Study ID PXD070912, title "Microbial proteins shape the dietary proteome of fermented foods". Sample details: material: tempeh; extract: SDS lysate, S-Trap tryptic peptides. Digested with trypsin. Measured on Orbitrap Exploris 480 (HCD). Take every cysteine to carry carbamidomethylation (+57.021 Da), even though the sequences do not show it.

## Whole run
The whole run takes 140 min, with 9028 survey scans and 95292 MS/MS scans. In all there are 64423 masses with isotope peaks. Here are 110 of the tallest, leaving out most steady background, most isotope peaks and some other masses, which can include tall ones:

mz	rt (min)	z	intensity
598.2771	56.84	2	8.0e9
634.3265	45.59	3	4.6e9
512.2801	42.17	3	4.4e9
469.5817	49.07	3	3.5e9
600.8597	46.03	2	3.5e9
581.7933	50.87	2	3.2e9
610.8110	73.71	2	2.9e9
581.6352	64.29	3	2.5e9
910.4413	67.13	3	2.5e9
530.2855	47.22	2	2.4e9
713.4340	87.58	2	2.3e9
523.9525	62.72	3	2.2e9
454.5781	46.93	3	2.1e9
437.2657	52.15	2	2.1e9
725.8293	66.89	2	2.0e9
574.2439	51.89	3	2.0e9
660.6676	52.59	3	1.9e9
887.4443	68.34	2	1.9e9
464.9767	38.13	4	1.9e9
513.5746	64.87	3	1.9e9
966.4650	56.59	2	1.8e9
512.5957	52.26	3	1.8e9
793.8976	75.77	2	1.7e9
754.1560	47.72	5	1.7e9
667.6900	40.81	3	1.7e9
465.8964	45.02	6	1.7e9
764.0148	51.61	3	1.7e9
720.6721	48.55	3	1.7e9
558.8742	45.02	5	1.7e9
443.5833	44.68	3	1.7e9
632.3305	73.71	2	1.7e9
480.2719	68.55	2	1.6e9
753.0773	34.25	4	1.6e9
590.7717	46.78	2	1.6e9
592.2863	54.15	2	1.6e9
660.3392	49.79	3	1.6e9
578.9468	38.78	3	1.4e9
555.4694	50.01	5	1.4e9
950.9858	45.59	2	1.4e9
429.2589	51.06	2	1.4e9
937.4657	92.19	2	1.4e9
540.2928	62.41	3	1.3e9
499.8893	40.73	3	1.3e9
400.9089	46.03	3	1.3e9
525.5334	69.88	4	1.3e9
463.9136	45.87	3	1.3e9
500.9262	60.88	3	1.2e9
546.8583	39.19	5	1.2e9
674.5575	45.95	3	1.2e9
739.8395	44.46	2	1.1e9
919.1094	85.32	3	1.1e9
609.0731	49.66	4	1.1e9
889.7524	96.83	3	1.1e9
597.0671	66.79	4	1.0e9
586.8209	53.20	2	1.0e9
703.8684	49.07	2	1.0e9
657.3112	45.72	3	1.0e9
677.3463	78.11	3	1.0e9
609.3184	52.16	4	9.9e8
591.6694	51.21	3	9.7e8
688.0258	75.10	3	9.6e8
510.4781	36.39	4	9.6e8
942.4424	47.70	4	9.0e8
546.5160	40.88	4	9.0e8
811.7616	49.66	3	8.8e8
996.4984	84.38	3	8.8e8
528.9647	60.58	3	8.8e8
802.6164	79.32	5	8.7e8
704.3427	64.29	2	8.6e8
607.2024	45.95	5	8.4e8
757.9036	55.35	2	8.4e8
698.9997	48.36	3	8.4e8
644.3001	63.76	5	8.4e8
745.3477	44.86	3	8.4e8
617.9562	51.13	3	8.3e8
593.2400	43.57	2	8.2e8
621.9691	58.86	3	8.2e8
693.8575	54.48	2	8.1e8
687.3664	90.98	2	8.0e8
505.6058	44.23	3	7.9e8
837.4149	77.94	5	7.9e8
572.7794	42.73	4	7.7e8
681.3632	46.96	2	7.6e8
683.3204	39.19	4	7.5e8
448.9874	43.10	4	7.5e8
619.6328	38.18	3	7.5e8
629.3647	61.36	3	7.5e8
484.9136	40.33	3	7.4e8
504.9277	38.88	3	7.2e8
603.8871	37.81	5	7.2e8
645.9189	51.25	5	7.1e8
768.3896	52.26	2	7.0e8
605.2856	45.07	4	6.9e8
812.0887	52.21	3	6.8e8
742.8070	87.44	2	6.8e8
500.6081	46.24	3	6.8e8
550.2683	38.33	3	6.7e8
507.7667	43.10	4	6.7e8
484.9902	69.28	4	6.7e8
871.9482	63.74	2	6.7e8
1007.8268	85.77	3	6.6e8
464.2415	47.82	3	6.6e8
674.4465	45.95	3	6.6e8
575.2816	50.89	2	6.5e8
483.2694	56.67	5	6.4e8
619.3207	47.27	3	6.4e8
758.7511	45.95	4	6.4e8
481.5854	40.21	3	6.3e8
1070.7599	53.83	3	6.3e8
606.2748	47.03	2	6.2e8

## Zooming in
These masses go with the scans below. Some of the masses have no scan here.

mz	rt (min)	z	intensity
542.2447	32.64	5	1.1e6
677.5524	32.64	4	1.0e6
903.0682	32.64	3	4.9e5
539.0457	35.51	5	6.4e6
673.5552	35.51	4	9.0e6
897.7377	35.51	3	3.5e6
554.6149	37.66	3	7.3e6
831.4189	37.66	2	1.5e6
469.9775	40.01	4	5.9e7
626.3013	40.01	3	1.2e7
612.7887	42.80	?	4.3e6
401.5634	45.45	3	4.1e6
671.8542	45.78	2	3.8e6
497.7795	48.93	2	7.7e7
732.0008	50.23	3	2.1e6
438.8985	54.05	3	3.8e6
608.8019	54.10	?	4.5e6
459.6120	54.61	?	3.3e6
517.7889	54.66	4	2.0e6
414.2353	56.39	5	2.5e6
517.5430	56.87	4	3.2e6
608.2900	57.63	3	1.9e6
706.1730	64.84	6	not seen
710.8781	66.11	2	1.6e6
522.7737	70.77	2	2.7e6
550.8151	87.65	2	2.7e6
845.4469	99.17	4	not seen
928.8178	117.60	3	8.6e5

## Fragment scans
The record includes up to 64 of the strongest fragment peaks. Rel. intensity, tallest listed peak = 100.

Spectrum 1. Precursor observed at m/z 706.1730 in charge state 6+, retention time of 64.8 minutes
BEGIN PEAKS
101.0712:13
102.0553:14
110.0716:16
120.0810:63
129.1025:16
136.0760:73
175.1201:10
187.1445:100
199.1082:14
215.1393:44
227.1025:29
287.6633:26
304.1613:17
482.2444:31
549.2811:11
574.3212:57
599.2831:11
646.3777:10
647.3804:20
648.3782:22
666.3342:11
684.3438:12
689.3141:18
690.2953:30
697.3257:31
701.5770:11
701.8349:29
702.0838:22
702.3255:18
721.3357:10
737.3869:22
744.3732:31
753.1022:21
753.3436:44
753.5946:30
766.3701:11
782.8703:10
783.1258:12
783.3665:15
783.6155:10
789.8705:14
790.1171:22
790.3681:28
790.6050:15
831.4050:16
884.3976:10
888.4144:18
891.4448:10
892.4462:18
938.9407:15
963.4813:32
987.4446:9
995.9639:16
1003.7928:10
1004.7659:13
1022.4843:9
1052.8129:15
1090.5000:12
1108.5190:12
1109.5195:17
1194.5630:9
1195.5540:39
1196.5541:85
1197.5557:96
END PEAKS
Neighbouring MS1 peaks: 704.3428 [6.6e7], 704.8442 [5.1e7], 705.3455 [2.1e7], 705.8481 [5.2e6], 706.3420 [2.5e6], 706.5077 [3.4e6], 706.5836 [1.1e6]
Ions assigned: y5 = 574.3212 | y5^2+ = 287.6633 | y6 +Y = 737.3869 | y8 +PE = 963.4813 | y8^2+ = 482.2444 | b6 = 744.3732 | b9^2+ +PQQ = 549.2811 | b11^2+ +FS = 666.3342 | b27^3+ = 1003.7928 | b28^3+ +F = 1052.8129 | b29^3+ +L = 1090.5000 | y1-H2O = 129.1025 | Imm-Q = 101.0712 | Imm-E = 102.0553 | Imm-H = 110.0716 | Imm-F = 120.0810 | Imm-Y = 136.0760
Proposed sequence: IHDQHLPQQFSTNATHTICPSAGSHDQFLPEYPTQTK [low]

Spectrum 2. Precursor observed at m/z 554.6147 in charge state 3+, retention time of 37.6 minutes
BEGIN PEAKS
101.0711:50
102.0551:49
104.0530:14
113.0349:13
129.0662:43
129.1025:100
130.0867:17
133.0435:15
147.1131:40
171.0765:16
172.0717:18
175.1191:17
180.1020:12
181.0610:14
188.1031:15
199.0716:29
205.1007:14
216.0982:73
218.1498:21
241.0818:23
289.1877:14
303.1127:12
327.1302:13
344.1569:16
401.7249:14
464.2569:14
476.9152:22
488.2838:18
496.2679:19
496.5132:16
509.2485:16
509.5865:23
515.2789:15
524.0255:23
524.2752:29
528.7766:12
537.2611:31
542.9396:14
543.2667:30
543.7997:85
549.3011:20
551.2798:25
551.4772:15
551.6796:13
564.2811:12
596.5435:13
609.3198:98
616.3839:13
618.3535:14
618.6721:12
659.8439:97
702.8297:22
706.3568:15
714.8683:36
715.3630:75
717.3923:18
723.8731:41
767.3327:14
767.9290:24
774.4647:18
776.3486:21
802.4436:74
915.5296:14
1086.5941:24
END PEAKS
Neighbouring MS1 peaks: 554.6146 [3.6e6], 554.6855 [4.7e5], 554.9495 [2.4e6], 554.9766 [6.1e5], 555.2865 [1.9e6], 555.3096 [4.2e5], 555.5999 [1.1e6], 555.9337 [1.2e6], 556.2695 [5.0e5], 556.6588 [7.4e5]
Ions assigned: y1 +K = 147.1131 | y2 +A = 218.1498 | y3 +A = 289.1877 | y5 +AQ = 488.2838 | y6 +K = 616.3839 | y8 +GE = 802.4436 | y8^2+ = 401.7249 | y9 +I = 915.5296 | y11 +GN = 1086.5941 | y11^2+ = 543.7997 | y12^2+ +M = 609.3198 | y13^2+ +T = 659.8439 | y14^2+ +Q = 723.8731 | b2 +TN = 216.0982 | b3 +Q = 344.1569 | y1-H2O = 129.1025 | y1-NH3 = 130.0867 | y14-H2O^2+ = 714.8683 | y14-NH3^2+ = 715.3630 | b2-NH3 = 199.0716 | b3-NH3 = 327.1302 | a2 = 188.1031 | internal GN = 172.0717 | internal MGN = 303.1127 | Imm-Q = 101.0711 | Imm-E = 102.0551 | Imm-M = 104.0530
Proposed sequence: TNQTMGNIGEKAQAAK [high]

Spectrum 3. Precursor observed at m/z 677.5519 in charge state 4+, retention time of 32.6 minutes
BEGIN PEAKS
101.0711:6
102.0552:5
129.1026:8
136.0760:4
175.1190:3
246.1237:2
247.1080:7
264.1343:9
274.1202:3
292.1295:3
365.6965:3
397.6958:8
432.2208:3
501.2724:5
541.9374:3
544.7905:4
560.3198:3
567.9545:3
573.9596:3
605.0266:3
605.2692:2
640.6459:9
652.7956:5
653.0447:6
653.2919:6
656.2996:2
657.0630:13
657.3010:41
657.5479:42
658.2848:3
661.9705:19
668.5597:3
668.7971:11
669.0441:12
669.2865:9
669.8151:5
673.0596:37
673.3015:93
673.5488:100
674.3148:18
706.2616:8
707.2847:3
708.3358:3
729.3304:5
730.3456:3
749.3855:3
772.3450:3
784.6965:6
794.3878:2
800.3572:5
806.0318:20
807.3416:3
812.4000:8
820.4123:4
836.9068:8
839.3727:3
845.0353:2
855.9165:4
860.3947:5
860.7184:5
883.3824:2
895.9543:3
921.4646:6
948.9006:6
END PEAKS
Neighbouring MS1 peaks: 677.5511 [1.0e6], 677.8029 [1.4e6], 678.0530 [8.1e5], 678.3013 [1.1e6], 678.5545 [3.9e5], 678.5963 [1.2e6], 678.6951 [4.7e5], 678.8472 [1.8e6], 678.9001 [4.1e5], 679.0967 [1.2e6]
Ions assigned: y1 +R = 175.1190 | y3 +QE = 432.2208 | y4 +K = 560.3198 | y6 +SM(ox) = 794.3878 | y6^2+ = 397.6958 | y15^3+ = 661.9705 | y17^3+ +SD = 729.3304 | y18^3+ +E = 772.3450 | y19^3+ +T = 806.0318 | y20^3+ +Y = 860.3947 | b2 +QY = 292.1295 | b20^3+ = 845.0353 | y6-CH4SO^2+ = 365.6965 | b2-H2O = 274.1202 | b6-H2O = 706.2616 | b15-NH3^2+ = 948.9006 | a1 = 101.0711 | a2 = 264.1343 | precursor-H2O^4+ = 673.0596 | precursor-NH3^4+ = 673.3015 | Imm-E = 102.0552 | Imm-Y = 136.0760 | precursor-NH3^4+ M+1 = 673.5488
Proposed sequence: QYTESDKRTCLQQCDSM(ox)KQER [fairly high]

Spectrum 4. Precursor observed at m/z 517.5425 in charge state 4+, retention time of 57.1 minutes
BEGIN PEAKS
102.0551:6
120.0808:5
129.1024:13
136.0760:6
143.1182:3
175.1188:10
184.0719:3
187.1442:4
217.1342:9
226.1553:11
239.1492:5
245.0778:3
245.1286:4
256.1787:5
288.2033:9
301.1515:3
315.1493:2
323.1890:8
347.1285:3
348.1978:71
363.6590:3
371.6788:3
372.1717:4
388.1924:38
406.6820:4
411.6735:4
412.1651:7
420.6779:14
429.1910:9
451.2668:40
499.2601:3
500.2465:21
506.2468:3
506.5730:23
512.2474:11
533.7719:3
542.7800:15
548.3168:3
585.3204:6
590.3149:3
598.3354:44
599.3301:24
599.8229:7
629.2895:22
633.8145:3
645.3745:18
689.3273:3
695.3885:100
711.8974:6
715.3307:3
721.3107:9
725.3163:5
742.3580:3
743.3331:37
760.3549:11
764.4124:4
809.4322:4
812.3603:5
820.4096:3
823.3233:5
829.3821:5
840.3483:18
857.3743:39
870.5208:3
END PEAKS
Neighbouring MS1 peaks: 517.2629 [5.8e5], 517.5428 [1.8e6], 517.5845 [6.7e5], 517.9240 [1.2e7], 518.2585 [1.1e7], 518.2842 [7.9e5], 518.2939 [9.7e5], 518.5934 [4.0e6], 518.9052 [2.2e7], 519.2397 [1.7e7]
Ions assigned: y1 +R = 175.1188 | y4 +YLP = 548.3168 | y5 +P = 645.3745 | y5^2+ = 323.1890 | y7 +PK = 870.5208 | b2 +RV = 256.1787 | b8^2+ = 499.2601 | b9^2+ +S = 542.7800 | b10^2+ +L = 599.3301 | b12^2+ +PK = 711.8974 | b2-NH3 = 239.1492 | b2-NH3^2+ = 120.0808 | b9-H2O^2+ = 533.7719 | b10-H2O^2+ = 590.3149 | Imm-E = 102.0551 | Imm-Y = 136.0760
Proposed sequence: RVRNDLENSLPKPYLPR [fairly high]
Probably co-isolated: VREDENNPFYLR (3+, m/z 517.92): y2 = 288.2033 | y3 = 451.2668 | b4 = 500.2465 | y4 = 598.3354 | b5 = 629.2895 | y5 = 695.3885 | b6 = 743.3331 | y6 = 809.4322 | b7 = 857.3743

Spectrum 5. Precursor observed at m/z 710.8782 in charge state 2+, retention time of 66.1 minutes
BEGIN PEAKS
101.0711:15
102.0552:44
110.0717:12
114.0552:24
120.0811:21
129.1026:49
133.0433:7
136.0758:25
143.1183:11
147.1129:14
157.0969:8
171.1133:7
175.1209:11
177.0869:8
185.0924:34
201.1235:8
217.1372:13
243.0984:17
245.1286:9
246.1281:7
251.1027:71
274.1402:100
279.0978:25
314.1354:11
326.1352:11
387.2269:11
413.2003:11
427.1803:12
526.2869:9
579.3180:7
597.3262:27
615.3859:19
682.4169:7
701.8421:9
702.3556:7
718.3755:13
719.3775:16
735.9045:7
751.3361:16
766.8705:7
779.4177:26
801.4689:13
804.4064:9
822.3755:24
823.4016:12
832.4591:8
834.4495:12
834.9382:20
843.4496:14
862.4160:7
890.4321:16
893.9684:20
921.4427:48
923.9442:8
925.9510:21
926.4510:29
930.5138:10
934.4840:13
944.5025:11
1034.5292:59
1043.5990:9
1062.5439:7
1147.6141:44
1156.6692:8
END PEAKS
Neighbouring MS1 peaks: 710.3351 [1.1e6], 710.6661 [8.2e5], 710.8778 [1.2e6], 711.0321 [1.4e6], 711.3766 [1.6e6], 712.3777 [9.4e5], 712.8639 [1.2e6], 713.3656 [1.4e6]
Ions assigned: y2 +SA = 177.0869 | y3 +P = 274.1402 | y4 +L = 387.2269 | b2 +AV = 171.1133 | b7 = 751.3361 | b8 +A = 822.3755 | b9 +V = 921.4427 | b10 +I = 1034.5292 | b11 +L = 1147.6141 | a2 = 143.1183 | Imm-Q = 101.0711 | Imm-E = 102.0552 | Imm-H = 110.0717
Proposed sequence: AVDAQHEAVILPSA [high]

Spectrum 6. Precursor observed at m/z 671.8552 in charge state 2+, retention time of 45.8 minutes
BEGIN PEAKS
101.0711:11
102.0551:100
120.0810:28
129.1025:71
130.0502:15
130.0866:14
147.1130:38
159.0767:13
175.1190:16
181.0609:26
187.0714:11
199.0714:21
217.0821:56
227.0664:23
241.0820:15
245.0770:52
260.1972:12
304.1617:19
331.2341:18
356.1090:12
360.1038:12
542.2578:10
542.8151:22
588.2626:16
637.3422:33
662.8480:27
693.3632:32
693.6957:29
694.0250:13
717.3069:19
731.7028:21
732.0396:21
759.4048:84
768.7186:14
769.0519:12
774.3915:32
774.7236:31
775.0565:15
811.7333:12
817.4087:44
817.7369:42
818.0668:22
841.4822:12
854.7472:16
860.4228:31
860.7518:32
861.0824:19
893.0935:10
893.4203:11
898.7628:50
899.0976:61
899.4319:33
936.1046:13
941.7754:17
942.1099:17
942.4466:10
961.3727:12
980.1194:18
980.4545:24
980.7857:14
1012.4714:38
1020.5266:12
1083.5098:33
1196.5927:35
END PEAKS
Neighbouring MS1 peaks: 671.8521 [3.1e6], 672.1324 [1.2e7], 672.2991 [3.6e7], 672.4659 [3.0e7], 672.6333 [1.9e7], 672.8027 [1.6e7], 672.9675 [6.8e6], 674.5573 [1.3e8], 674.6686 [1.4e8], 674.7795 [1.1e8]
Ions assigned: y1 +K = 147.1130 | y2 +L = 260.1972 | y3 +A = 331.2341 | y9 = 841.4822 | y11^2+ +SR = 542.8151 | b10 = 1012.4714 | b11 +A = 1083.5098 | b11^2+ = 542.2578 | b12 +L = 1196.5927 | y1-H2O = 129.1025 | y1-NH3 = 130.0866 | b2-H2O = 241.0820 | a1 = 102.0551 | precursor-H2O^2+ = 662.8480
Proposed sequence: EESRPGAVADALK [medium]

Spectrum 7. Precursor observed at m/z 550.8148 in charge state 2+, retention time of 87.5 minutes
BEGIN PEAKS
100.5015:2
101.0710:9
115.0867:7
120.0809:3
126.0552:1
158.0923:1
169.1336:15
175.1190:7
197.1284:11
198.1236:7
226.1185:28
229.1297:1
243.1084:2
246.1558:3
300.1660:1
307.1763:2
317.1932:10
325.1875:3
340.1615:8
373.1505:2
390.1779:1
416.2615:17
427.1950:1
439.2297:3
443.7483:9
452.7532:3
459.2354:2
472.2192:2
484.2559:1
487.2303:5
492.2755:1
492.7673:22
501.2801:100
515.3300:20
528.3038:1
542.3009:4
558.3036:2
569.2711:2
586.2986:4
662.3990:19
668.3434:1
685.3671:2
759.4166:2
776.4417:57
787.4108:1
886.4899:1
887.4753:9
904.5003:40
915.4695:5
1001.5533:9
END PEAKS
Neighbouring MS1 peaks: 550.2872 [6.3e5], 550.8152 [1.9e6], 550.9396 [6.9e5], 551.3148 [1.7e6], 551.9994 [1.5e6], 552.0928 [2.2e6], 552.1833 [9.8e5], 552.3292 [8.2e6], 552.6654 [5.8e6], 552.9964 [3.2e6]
Ions assigned: y1 +R = 175.1190 | y2 +A = 246.1558 | y3 +A = 317.1932 | y4 +V = 416.2615 | y5 +V = 515.3300 | y6 +F = 662.3990 | y7 +N = 776.4417 | y8 +Q = 904.5003 | y8^2+ = 452.7532 | y9 +P = 1001.5533 | y9^2+ = 501.2801 | b2 +VP = 197.1284 | b3 +Q = 325.1875 | b4 +N = 439.2297 | b5 +F = 586.2986 | b6 +V = 685.3671 | y1-NH3 = 158.0923 | y2-NH3 = 229.1297 | y3-NH3 = 300.1660 | y7-NH3 = 759.4166 | y8-NH3 = 887.4753 | y9-NH3^2+ = 492.7673 | b3-H2O = 307.1763 | b5-NH3 = 569.2711 | b6-NH3 = 668.3434 | a2 = 169.1336 | a5 = 558.3036 | precursor-NH3^2+ = 542.3009 | internal PQ-CO = 198.1236 | internal PQ = 226.1185 | internal QN = 243.1084 | internal PQN = 340.1615 | internal QNF = 390.1779 | internal PQNF = 487.2303 | Imm-Q = 101.0710 | Imm-F = 120.0809
Proposed sequence: VPQNFVVAAR [high]

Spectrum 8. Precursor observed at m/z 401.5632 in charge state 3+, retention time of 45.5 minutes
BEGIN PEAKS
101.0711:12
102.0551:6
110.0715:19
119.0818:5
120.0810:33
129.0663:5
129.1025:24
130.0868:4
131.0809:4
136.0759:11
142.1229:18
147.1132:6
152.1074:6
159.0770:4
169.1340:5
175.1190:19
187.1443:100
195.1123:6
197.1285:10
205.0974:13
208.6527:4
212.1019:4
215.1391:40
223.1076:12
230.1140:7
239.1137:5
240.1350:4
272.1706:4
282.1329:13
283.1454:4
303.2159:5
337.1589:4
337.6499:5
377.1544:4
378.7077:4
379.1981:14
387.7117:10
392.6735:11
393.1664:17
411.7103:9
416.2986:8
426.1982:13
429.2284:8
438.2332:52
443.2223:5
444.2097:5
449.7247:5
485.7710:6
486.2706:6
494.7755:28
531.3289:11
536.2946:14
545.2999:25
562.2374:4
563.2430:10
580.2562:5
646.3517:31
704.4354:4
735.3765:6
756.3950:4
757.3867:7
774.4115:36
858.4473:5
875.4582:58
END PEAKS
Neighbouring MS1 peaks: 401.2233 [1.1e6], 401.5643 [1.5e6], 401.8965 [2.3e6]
Ions assigned: y1 +R = 175.1190 | y2 +K = 303.2159 | y3 +L = 416.2986 | y3^2+ = 208.6527 | y4 +D = 531.3289 | y5 +D = 646.3517 | y6 +Q = 774.4115 | y6^2+ = 387.7117 | y7 +T = 875.4582 | y7^2+ = 438.2332 | y8^2+ +L = 494.7755 | y9^2+ +T = 545.2999 | b2 +IT = 215.1391 | y6-H2O = 756.3950 | y6-NH3 = 757.3867 | y6-H2O^2+ = 378.7077 | y6-NH3^2+ = 379.1981 | y7-H2O^2+ = 429.2284 | y8-H2O^2+ = 485.7710 | y9-H2O^2+ = 536.2946 | b2-H2O = 197.1285 | a2 = 187.1443 | internal TQ-H2O = 212.1019 | internal TQ = 230.1140 | Imm-Q = 101.0711 | y8-H2O^2+ M+1 = 486.2706
Proposed sequence: ITLTQDDLKR [high]

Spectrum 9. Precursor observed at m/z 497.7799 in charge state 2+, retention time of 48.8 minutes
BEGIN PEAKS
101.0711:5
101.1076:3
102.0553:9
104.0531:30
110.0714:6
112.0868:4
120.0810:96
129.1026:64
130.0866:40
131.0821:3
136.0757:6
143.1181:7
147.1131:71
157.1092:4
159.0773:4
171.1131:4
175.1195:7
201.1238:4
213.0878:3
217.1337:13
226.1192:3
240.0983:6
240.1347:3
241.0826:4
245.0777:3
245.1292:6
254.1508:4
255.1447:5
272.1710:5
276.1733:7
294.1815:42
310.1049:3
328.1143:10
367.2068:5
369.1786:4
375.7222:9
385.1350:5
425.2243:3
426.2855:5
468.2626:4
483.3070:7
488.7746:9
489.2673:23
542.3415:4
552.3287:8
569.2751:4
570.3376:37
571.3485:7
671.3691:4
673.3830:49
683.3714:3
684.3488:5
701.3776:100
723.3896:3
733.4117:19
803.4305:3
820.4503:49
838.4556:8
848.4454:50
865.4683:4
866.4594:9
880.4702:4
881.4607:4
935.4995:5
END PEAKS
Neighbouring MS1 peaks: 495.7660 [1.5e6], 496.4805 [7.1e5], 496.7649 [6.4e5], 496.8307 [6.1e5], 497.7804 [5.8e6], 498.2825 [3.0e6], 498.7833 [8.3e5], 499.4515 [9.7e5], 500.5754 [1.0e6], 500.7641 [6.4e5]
Ions assigned: y1 +K = 147.1131 | y2 +F = 294.1815 | y3 +M = 425.2243 | y5 +GS = 569.2751 | y8 +GVI = 838.4556 | b4 = 426.2855 | b5 +G = 483.3070 | b6 +S = 570.3376 | b7 +M = 701.3776 | b8 +F = 848.4454 | y1-H2O = 129.1026 | y1-NH3 = 130.0866 | y2-H2O = 276.1733 | y8-H2O = 820.4503 | b6-H2O = 552.3287 | b7-H2O = 683.3714 | b7-NH3 = 684.3488 | a6 = 542.3415 | a7 = 673.3830 | precursor-H2O^2+ = 488.7746 | precursor-NH3^2+ = 489.2673 | internal IG-CO = 143.1181 | internal IG = 171.1131 | Imm-K = 101.1076 | Imm-M = 104.0531 | Imm-R-NH3 = 112.0868 | Imm-F = 120.0810
Proposed sequence: RGVIGSMFK [high]

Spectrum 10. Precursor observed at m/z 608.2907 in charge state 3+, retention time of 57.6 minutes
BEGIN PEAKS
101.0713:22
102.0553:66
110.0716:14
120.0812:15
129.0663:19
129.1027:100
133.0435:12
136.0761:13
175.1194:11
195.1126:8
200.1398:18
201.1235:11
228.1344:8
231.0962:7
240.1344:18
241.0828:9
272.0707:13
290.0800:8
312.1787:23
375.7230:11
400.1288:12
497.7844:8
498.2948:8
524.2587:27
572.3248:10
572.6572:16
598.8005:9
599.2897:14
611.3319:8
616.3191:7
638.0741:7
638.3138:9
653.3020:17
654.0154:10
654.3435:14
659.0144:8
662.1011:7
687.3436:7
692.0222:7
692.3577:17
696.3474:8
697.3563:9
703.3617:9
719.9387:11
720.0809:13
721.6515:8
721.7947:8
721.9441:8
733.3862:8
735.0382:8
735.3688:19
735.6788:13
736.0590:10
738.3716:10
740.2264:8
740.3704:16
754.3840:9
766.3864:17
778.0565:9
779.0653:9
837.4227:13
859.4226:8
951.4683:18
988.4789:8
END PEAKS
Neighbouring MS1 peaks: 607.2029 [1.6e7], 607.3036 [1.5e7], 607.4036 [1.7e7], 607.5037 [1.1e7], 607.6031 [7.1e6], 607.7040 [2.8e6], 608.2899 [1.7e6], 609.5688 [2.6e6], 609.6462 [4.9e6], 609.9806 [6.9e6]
Ions assigned: y1 +R = 175.1194 | y2 +H = 312.1787 | y4 +PD = 524.2587 | y5 +E = 653.3020 | y6 +L = 766.3864 | y7 +A = 837.4227 | y8 +N = 951.4683 | y12^2+ = 703.3617 | b2 +EC = 290.0800 | y11-NH3^2+ = 638.3138 | b2-H2O = 272.0707 | b3-H2O = 400.1288 | a1 = 102.0553 | Imm-Q = 101.0713 | Imm-H = 110.0716 | Imm-C(cam) = 133.0435
Proposed sequence: ECQLNNLNALEPDHR [high]

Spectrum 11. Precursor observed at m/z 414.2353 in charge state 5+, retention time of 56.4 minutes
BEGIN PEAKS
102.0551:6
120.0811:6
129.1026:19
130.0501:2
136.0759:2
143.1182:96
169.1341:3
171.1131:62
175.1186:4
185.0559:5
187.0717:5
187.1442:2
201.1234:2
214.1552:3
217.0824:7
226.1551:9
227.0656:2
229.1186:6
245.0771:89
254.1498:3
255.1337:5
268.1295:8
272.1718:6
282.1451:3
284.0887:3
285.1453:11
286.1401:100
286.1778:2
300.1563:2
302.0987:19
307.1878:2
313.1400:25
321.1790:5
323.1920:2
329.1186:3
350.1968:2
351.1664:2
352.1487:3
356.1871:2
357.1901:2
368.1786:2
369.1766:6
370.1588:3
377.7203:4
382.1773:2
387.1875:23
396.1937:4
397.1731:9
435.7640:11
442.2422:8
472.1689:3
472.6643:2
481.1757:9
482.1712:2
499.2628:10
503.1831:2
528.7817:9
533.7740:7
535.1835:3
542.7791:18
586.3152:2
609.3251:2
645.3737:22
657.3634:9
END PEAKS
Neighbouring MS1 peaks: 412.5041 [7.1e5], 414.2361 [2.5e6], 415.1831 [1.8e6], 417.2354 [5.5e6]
The same neutral mass as scan 4, at another charge. The peaks in common include scan 4's b8^2+, b9^2+, y1, y5 and y5^2+.
Ions assigned: y1 +R = 175.1186 | y2 +P = 272.1718 | y5 +PYL = 645.3737 | y5^2+ = 323.1920 | y7^2+ +PK = 435.7640 | y11^2+ = 657.3634 | b5^2+ = 321.1790 | b6^2+ +L = 377.7203 | b7^2+ +E = 442.2422 | b8^2+ +N = 499.2628 | b9^2+ +S = 542.7791 | b2-NH3^2+ = 120.0811 | b9-H2O^2+ = 533.7740 | Imm-E = 102.0551 | Imm-Y = 136.0759
Proposed sequence: RVRNDLENSLPKPYLPR [high]

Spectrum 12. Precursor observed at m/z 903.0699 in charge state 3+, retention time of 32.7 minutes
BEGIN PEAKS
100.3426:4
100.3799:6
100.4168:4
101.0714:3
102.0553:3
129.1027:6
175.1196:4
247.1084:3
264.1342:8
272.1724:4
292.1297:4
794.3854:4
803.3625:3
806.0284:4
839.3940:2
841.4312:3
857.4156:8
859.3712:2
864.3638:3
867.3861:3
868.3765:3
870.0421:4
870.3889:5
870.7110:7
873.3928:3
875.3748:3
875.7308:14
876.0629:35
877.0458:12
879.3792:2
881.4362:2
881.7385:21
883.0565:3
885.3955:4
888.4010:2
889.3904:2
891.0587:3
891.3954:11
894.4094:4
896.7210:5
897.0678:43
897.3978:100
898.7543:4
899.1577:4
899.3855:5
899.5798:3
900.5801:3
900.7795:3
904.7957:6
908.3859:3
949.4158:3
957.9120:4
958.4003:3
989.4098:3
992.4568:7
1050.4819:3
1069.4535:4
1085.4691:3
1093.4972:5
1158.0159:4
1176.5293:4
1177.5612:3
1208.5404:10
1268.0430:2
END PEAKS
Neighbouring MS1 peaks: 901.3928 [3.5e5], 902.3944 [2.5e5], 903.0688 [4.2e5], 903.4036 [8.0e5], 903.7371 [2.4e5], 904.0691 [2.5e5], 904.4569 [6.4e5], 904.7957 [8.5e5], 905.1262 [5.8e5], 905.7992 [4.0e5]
The same neutral mass as scan 3, at another charge and at about the same time. Shared peaks include scan 3's b2, y1, y6 and y19^3+.
Ions assigned: y1 +R = 175.1196 | y6 = 794.3854 | y8 +CD = 1069.4535 | y15^2+ = 992.4568 | y17^2+ +SD = 1093.4972 | y18^2+ +E = 1158.0159 | y19^2+ +T = 1208.5404 | y19^3+ = 806.0284 | b2 +QY = 292.1297 | y7-H2O = 891.3954 | a1 = 101.0714 | a2 = 264.1342 | precursor-CH4SO^3+ = 881.7385 | precursor-H2O^3+ = 897.0678 | precursor-NH3^3+ = 897.3978 | Imm-E = 102.0553
Proposed sequence: QYTESDKRTCLQQCDSM(ox)KQER [fairly high]

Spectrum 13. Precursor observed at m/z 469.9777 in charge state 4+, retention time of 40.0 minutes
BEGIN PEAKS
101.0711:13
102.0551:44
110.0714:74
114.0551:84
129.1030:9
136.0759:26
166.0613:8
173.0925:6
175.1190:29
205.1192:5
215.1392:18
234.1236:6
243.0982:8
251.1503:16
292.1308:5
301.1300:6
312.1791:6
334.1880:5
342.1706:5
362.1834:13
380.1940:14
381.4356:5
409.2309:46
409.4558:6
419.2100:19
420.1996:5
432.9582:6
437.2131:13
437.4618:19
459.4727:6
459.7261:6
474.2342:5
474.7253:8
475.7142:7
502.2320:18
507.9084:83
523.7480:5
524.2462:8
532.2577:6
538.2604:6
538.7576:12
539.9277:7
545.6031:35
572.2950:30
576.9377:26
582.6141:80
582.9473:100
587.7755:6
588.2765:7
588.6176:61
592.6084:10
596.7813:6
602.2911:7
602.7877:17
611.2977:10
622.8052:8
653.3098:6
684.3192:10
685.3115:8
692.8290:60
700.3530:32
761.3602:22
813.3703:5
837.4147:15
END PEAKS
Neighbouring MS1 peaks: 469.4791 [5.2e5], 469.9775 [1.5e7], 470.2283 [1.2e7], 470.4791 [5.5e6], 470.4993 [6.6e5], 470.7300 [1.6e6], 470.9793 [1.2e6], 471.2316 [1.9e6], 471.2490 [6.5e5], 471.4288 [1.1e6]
Ions assigned: y1 +R = 175.1190 | y2 +H = 312.1791 | y3 +P = 409.2309 | y3^2+ = 205.1192 | y4 +Y = 572.2950 | y5 +Q = 700.3530 | y5^3+ = 234.1236 | y6 +H = 837.4147 | y6^2+ = 419.2100 | y9^2+ +QQQ = 611.2977 | y10^2+ +Y = 692.8290 | y11^2+ +H = 761.3602 | y11^3+ = 507.9084 | y12^3+ +L = 545.6031 | y12^4+ = 409.4558 | y13^3+ +E = 588.6176 | b1 +(ac)-A = 114.0551 | b2 +E = 243.0982 | b10^2+ = 653.3098 | y5-NH3^2+ = 342.1706 | y7-NH3^2+ = 474.7253 | y8-NH3^2+ = 538.7576 | y9-NH3^2+ = 602.7877 | y10-NH3^2+ = 684.3192 | internal LH = 251.1503 | internal YQ = 292.1308 | internal HY = 301.1300 | internal ELH-H2O = 362.1834 | internal ELH = 380.1940 | Imm-Q = 101.0711 | Imm-E = 102.0551 | Imm-H = 110.0714 | Imm-Y = 136.0759
Proposed sequence: (ac)-AELHYQQQHQYPHR [high]

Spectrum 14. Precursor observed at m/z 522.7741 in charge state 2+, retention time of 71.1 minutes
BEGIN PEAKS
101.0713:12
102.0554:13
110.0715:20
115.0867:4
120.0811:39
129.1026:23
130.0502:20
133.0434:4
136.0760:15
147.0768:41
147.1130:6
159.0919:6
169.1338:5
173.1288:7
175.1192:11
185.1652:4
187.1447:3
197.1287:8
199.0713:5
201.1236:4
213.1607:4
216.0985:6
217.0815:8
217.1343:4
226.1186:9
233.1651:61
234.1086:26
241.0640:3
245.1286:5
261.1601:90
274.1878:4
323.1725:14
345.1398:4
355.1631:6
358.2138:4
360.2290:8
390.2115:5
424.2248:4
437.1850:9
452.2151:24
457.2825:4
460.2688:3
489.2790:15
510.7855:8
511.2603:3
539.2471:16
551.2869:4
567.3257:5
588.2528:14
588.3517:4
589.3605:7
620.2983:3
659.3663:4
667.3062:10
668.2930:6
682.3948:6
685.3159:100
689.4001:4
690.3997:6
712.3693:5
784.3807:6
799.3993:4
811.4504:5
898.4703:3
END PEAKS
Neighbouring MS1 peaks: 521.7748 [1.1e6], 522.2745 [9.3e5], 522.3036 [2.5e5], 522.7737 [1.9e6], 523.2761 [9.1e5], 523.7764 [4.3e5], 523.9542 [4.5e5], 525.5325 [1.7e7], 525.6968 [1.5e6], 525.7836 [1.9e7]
Ions assigned: y1 +Q = 147.0768 | y2 +S = 234.1086 | y6 = 685.3159 | y7 +V = 784.3807 | b2 +FL = 261.1601 | b3 +V = 360.2290 | b4 +P = 457.2825 | b6 +PQ = 682.3948 | b8 +ES = 898.4703 | y1-NH3 = 130.0502 | y2-H2O = 216.0985 | y2-NH3 = 217.0815 | y3-H2O = 345.1398 | y6-H2O = 667.3062 | y6-NH3 = 668.2930 | a2 = 233.1651 | internal VP-CO = 169.1338 | internal LV-CO = 185.1652 | internal VP = 197.1287 | internal LV = 213.1607 | internal PQ = 226.1186 | internal PPQ = 323.1725 | internal PQE = 355.1631 | internal PPQE = 452.2151 | internal PPQES = 539.2471 | Imm-Q = 101.0713 | Imm-E = 102.0554 | Imm-F = 120.0811
Proposed sequence: FLVPPQESQ [high]

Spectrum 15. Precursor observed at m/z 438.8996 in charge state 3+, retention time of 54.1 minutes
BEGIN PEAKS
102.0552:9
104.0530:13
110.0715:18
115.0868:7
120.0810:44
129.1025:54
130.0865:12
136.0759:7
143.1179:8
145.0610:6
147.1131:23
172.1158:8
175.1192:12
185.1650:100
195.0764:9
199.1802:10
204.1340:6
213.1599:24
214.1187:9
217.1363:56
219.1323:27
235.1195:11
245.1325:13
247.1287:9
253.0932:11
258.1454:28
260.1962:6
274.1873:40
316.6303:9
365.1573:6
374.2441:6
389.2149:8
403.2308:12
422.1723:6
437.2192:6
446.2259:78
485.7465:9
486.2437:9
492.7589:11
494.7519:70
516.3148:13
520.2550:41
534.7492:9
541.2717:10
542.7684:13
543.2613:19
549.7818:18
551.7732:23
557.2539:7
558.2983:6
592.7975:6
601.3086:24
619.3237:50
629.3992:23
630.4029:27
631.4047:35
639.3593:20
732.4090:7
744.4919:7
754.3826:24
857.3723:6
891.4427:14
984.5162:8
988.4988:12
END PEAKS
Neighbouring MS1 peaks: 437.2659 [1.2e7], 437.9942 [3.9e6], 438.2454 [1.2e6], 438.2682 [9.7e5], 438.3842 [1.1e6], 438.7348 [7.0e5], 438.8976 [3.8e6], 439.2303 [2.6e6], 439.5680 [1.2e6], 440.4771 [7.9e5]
Ions assigned: y1 +K = 147.1131 | y2 +L = 260.1962 | y3 +N = 374.2441 | y5 +HQ = 639.3593 | y6 +D = 754.3826 | y7 +H = 891.4427 | y7^2+ = 446.2259 | y8 +P = 988.4988 | y8^2+ = 494.7519 | y9^2+ +N = 551.7732 | y10^2+ +V = 601.3086 | b2 +LV = 213.1599 | y1-H2O = 129.1025 | y1-NH3 = 130.0865 | y7-H2O^2+ = 437.2192 | y8-H2O^2+ = 485.7465 | y8-NH3^2+ = 486.2437 | y9-H2O^2+ = 542.7684 | y9-NH3^2+ = 543.2613 | y10-NH3^2+ = 592.7975 | a2 = 185.1650 | internal VN = 214.1187 | internal PH = 235.1195 | internal HD = 253.0932 | Imm-H = 110.0715
Proposed sequence: LVNPHDHQNLK [fairly high]

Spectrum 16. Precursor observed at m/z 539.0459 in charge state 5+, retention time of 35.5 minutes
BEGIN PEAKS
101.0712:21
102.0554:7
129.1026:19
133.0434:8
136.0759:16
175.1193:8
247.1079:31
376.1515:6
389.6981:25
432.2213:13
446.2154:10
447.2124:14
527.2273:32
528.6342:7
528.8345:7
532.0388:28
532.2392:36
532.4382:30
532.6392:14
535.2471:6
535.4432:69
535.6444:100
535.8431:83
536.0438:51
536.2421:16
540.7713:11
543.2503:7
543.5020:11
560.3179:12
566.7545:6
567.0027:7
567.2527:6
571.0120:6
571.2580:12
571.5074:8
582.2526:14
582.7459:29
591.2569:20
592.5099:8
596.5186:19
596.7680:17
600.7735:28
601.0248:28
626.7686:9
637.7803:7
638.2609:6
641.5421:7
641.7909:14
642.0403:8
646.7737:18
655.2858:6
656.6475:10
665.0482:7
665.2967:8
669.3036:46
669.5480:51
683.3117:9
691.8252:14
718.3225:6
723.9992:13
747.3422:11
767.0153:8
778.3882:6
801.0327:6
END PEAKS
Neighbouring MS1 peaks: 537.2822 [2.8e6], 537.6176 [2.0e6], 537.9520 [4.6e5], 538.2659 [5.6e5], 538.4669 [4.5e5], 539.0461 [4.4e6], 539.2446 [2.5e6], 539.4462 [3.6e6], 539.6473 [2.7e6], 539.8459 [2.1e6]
Compared with scan 3, this peptide measures about 15.99 Da lighter. Recurring here: that scan's y1, y3 and y4. Moved by the same mass, divided by the ion's charge: scan 3's y6 to 778.3882, y6^2+ to 389.6981, y15^3+ to 656.6475, y17^3+ to 723.9992, y18^3+ to 767.0153.
Ions assigned: y1 +R = 175.1193 | y3 +QE = 432.2213 | y4 +K = 560.3179 | y6 +SM = 778.3882 | y6^2+ = 389.6981 | y7^2+ +D = 447.2124 | y8^2+ +C = 527.2273 | y9^2+ +Q = 591.2569 | y10^2+ +Q = 655.2858 | y15^3+ = 656.6475 | y17^3+ +SD = 723.9992 | y18^3+ +E = 767.0153 | b11^2+ = 691.8252 | y9-H2O^2+ = 582.2526 | y9-NH3^2+ = 582.7459 | y10-NH3^2+ = 646.7737 | b3-NH3 = 376.1515 | b10-NH3^2+ = 626.7686 | b11-NH3^2+ = 683.3117 | b12-NH3^2+ = 747.3422 | a1 = 101.0712 | precursor-H2O^5+ = 535.4432 | precursor-NH3^5+ = 535.6444 | Imm-E = 102.0554 | Imm-C(cam) = 133.0434 | Imm-Y = 136.0759 | precursor-NH3^5+ M+1 = 535.8431 | precursor-NH3^5+ M+2 = 536.0438 | precursor-NH3^5+ M+3 = 536.2421
Proposed sequence: QYTESDKRTCLQQCDSMKQER [high]

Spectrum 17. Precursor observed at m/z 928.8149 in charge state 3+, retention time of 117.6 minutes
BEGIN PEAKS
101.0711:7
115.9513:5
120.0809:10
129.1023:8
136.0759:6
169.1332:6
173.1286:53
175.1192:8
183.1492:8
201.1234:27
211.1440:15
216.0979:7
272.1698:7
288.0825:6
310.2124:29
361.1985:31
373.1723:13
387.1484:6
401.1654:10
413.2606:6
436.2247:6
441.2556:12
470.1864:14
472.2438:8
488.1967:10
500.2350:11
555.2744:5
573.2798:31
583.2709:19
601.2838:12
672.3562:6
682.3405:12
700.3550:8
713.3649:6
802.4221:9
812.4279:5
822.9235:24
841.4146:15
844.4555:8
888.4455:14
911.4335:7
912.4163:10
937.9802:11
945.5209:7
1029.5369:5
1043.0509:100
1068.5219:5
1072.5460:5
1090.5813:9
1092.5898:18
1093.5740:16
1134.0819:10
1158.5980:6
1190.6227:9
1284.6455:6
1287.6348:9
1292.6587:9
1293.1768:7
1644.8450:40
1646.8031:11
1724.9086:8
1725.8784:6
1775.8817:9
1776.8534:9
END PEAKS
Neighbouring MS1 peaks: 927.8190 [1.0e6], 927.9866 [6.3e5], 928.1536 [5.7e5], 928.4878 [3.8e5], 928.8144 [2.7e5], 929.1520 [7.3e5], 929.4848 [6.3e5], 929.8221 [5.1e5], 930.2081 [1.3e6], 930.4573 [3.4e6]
Ions assigned: y1 +R = 175.1192 | y2 +W = 361.1985 | y4 +PD = 573.2798 | y6 +TK = 802.4221 | y9 +ENI = 1158.5980 | y10 +E = 1287.6348 | y13 +PFI = 1644.8450 | y13^2+ = 822.9235 | y14 +M = 1775.8817 | y14^2+ = 888.4455 | y15^2+ +V = 937.9802 | y17^2+ +PL = 1043.0509 | y18^2+ +V = 1092.5898 | y22^2+ = 1292.6587 | b2 +TV = 201.1234 | b4 +GD = 373.1723 | b5 +D = 488.1967 | b6 +I = 601.2838 | b7 +V = 700.3550 | y4-H2O = 555.2744 | b5-H2O = 470.1864 | b6-H2O = 583.2709 | b7-H2O = 682.3405 | a2 = 173.1286 | a7 = 672.3562 | internal PL-CO = 183.1492 | internal PL = 211.1440 | internal GDD = 288.0825 | internal IVP = 310.2124 | internal VGDD = 387.1484 | internal GDDI = 401.1654 | internal PLVM = 441.2556 | Imm-F = 120.0809
Proposed sequence: TVGDDIVPLVMPFIEENITKPDWR [high]

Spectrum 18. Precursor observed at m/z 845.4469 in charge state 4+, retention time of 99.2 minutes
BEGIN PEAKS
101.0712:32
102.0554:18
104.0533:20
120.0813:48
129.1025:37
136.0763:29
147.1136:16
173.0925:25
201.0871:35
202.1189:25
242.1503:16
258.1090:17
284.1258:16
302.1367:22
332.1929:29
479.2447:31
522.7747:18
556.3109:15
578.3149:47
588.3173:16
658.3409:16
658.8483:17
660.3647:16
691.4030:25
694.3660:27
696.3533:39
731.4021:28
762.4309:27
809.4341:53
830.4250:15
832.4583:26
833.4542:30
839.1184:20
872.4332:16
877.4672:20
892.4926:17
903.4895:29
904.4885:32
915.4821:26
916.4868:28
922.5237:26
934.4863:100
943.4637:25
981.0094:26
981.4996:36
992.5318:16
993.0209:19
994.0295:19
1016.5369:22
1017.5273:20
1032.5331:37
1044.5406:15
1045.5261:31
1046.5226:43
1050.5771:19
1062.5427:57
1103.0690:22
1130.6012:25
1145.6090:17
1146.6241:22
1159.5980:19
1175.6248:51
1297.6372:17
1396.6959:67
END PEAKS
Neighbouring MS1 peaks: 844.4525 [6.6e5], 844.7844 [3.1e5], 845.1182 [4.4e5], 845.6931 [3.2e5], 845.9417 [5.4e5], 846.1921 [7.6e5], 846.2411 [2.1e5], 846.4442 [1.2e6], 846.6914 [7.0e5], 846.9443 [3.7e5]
Ions assigned: no assignments
Proposed sequence: unknown

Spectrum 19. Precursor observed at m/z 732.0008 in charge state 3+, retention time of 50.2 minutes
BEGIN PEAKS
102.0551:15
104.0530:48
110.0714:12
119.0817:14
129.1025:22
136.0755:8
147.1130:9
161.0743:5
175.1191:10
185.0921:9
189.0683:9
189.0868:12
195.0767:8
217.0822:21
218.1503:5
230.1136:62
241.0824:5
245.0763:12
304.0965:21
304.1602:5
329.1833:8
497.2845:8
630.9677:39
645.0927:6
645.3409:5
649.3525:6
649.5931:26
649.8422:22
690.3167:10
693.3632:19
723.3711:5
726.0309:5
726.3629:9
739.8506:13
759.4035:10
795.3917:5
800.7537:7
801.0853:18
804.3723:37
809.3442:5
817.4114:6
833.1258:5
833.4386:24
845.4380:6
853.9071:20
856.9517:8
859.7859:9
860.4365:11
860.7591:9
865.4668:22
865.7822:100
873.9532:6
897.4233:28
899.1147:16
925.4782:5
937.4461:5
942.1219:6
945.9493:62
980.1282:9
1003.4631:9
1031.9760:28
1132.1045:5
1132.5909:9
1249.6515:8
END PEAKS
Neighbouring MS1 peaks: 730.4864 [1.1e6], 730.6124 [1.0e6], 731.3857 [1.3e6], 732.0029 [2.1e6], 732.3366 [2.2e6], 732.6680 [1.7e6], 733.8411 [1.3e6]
Ions assigned: y1 +K = 147.1130 | y2 +A = 218.1503 | y12^2+ = 690.3167 | y13^2+ +V = 739.8506 | y14^2+ +E = 804.3723 | y15^2+ +V = 853.9071 | y16^2+ +S = 897.4233 | y17^2+ +P = 945.9493 | y17^3+ = 630.9677 | y18^2+ +D = 1003.4631 | y19^2+ +G = 1031.9760 | b2 +MG = 189.0683 | b3 +D = 304.0965 | y1-H2O = 129.1025 | a2 = 161.0743 | Imm-E = 102.0551 | Imm-M = 104.0530
Proposed sequence: MGDPSVEVTEENRDASQMAK [high]

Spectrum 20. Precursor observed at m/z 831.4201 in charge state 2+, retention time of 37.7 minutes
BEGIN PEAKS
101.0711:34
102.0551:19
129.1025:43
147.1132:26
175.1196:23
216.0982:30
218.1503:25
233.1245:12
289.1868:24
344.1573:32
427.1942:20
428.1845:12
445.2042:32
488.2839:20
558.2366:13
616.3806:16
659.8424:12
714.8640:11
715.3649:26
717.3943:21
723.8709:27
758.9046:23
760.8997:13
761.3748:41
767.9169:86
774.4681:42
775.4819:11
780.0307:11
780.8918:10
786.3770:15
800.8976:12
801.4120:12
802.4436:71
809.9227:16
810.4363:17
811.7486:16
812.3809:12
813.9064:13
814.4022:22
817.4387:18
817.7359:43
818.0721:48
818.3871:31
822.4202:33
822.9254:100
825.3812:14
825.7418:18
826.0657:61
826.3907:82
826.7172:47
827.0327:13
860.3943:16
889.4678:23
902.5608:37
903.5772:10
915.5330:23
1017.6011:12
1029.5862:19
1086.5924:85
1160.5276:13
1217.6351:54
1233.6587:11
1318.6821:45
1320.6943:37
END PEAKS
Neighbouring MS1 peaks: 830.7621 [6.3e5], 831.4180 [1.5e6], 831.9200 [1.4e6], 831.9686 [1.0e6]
The same neutral mass as scan 2, at another charge and at about the same time. Recurring here: that scan's y3, y5, y6, y8, y9, y11, y13^2+ and y14^2+.
Ions assigned: y1 +K = 147.1132 | y2 +A = 218.1503 | y3 +A = 289.1868 | y5 +AQ = 488.2839 | y6 +K = 616.3806 | y8 +GE = 802.4436 | y9 +I = 915.5330 | y11 +GN = 1086.5924 | y12 +M = 1217.6351 | y13 +T = 1318.6821 | y13^2+ = 659.8424 | y14^2+ +Q = 723.8709 | y15^2+ +N = 780.8918 | b2 +TN = 216.0982 | b3 +Q = 344.1573 | b4 +T = 445.2042 | b8 = 860.3943 | y1-H2O = 129.1025 | y14-H2O^2+ = 714.8640 | y14-NH3^2+ = 715.3649 | b4-H2O = 427.1942 | b5-H2O = 558.2366 | precursor-H2O^2+ = 822.4202 | Imm-Q = 101.0711 | Imm-E = 102.0551
Proposed sequence: TNQTMGNIGEKAQAAK [high]

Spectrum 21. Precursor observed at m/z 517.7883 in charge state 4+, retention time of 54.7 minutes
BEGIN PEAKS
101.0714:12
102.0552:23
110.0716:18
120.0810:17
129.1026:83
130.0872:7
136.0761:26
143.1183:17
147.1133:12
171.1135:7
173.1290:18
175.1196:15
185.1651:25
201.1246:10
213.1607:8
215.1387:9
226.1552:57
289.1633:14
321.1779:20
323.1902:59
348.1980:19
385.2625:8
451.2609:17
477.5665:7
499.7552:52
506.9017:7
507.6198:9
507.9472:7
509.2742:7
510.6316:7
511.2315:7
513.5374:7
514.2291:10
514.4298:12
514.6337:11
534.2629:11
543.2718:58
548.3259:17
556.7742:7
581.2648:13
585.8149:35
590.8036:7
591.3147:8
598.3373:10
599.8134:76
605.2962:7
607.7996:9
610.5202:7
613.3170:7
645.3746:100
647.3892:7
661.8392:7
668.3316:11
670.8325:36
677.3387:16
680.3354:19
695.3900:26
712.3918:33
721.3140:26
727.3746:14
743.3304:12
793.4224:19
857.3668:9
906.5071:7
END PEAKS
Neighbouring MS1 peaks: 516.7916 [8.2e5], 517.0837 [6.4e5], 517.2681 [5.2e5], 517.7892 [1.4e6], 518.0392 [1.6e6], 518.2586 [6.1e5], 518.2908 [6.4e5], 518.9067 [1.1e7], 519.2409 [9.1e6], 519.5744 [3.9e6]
Relative to scan 4, this peptide measures about 0.98 Da heavier. Recurring here: scan 4's y1, y4, y5 and y5^2+. Shifted by that mass, divided by the ion's charge: that scan's b8^2+ to 499.7552, b9^2+ to 543.2718, b10^2+ to 599.8134, b12^2+ to 712.3918.
Ions assigned: y1 +R = 175.1196 | y3 +LP = 385.2625 | y4 +Y = 548.3259 | y5 +P = 645.3746 | y5^2+ = 323.1902 | b5^2+ = 321.1779 | b8^2+ +LEN(deam) = 499.7552 | b9^2+ +S = 543.2718 | b10^2+ +L = 599.8134 | b12^2+ +PK = 712.3918 | b13^3+ +P = 507.6198 | b2-NH3^2+ = 120.0810 | b9-H2O^2+ = 534.2629 | b10-H2O^2+ = 590.8036 | precursor-NH3^4+ = 513.5374 | internal SL-CO = 173.1290 | internal SL = 201.1246 | internal PK = 226.1552 | Imm-E = 102.0552 | Imm-Y = 136.0761
Proposed sequence: RVRNDLEN(deam)SLPKPYLPR [fairly high]

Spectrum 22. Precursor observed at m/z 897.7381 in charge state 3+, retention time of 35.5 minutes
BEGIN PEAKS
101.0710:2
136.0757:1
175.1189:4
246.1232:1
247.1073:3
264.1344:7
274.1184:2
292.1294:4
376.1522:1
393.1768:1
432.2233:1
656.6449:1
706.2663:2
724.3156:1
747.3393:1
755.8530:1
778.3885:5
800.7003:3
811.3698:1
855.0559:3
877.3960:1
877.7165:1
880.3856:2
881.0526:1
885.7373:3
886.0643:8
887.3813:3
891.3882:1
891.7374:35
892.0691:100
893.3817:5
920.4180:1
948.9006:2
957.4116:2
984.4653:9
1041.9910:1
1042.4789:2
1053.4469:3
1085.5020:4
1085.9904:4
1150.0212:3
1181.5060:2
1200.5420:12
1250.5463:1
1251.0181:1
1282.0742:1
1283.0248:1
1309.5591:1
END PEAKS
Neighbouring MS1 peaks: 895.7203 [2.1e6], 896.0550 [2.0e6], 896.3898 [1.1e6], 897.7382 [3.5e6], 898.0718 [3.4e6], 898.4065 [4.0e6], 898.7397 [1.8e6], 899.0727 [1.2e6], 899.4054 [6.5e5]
Same neutral mass as scan 16, at another charge and at about the same time. Recurring here: scan 16's y1, y3 and y6.
Ions assigned: y1 +R = 175.1189 | y3 +QE = 432.2233 | y6 +SMK = 778.3885 | y8 +CD = 1053.4469 | y9 +Q = 1181.5060 | y10 +Q = 1309.5591 | y14^2+ = 920.4180 | y15^2+ +K = 984.4653 | y17^2+ +SD = 1085.5020 | y18^2+ +E = 1150.0212 | y19^2+ +T = 1200.5420 | y19^3+ = 800.7003 | y20^2+ +Y = 1282.0742 | y20^3+ = 855.0559 | b2 +QY = 292.1294 | b3 +T = 393.1768 | b12^2+ = 755.8530 | b15^2+ +QCD = 957.4116 | b2-H2O = 274.1184 | b3-NH3 = 376.1522 | b6-H2O = 706.2663 | b12-NH3^2+ = 747.3393 | b13-NH3^2+ = 811.3698 | b14-NH3^2+ = 891.3882 | b15-NH3^2+ = 948.9006 | a1 = 101.0710 | a2 = 264.1344 | precursor-H2O^3+ = 891.7374 | precursor-NH3^3+ = 892.0691 | Imm-Y = 136.0757
Proposed sequence: QYTESDKRTCLQQCDSMKQER [high]

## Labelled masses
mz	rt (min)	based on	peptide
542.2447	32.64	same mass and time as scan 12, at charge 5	QYTESDKRTCLQQCDSM(ox)KQER
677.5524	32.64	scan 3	QYTESDKRTCLQQCDSM(ox)KQER
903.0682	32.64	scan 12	QYTESDKRTCLQQCDSM(ox)KQER
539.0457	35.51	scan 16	QYTESDKRTCLQQCDSMKQER
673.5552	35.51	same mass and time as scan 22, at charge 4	QYTESDKRTCLQQCDSMKQER
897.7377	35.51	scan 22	QYTESDKRTCLQQCDSMKQER
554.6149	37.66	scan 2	TNQTMGNIGEKAQAAK
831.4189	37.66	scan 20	TNQTMGNIGEKAQAAK
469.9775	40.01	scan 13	(ac)-AELHYQQQHQYPHR
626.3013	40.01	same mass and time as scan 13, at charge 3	(ac)-AELHYQQQHQYPHR
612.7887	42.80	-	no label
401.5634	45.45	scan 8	ITLTQDDLKR
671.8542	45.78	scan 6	EESRPGAVADALK (uncertain)
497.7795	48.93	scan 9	RGVIGSMFK
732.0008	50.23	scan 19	MGDPSVEVTEENRDASQMAK
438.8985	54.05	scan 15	LVNPHDHQNLK
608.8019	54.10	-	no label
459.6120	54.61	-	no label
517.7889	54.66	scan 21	RVRNDLEN(deam)SLPKPYLPR
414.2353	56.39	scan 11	RVRNDLENSLPKPYLPR
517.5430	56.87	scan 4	RVRNDLENSLPKPYLPR
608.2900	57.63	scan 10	ECQLNNLNALEPDHR
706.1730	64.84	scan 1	IHDQHLPQQFSTNATHTICPSAGSHDQFLPEYPTQTK (uncertain)
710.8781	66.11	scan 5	AVDAQHEAVILPSA
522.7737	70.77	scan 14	FLVPPQESQ
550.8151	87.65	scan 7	VPQNFVVAAR
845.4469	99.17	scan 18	no label
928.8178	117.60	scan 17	TVGDDIVPLVMPFIEENITKPDWR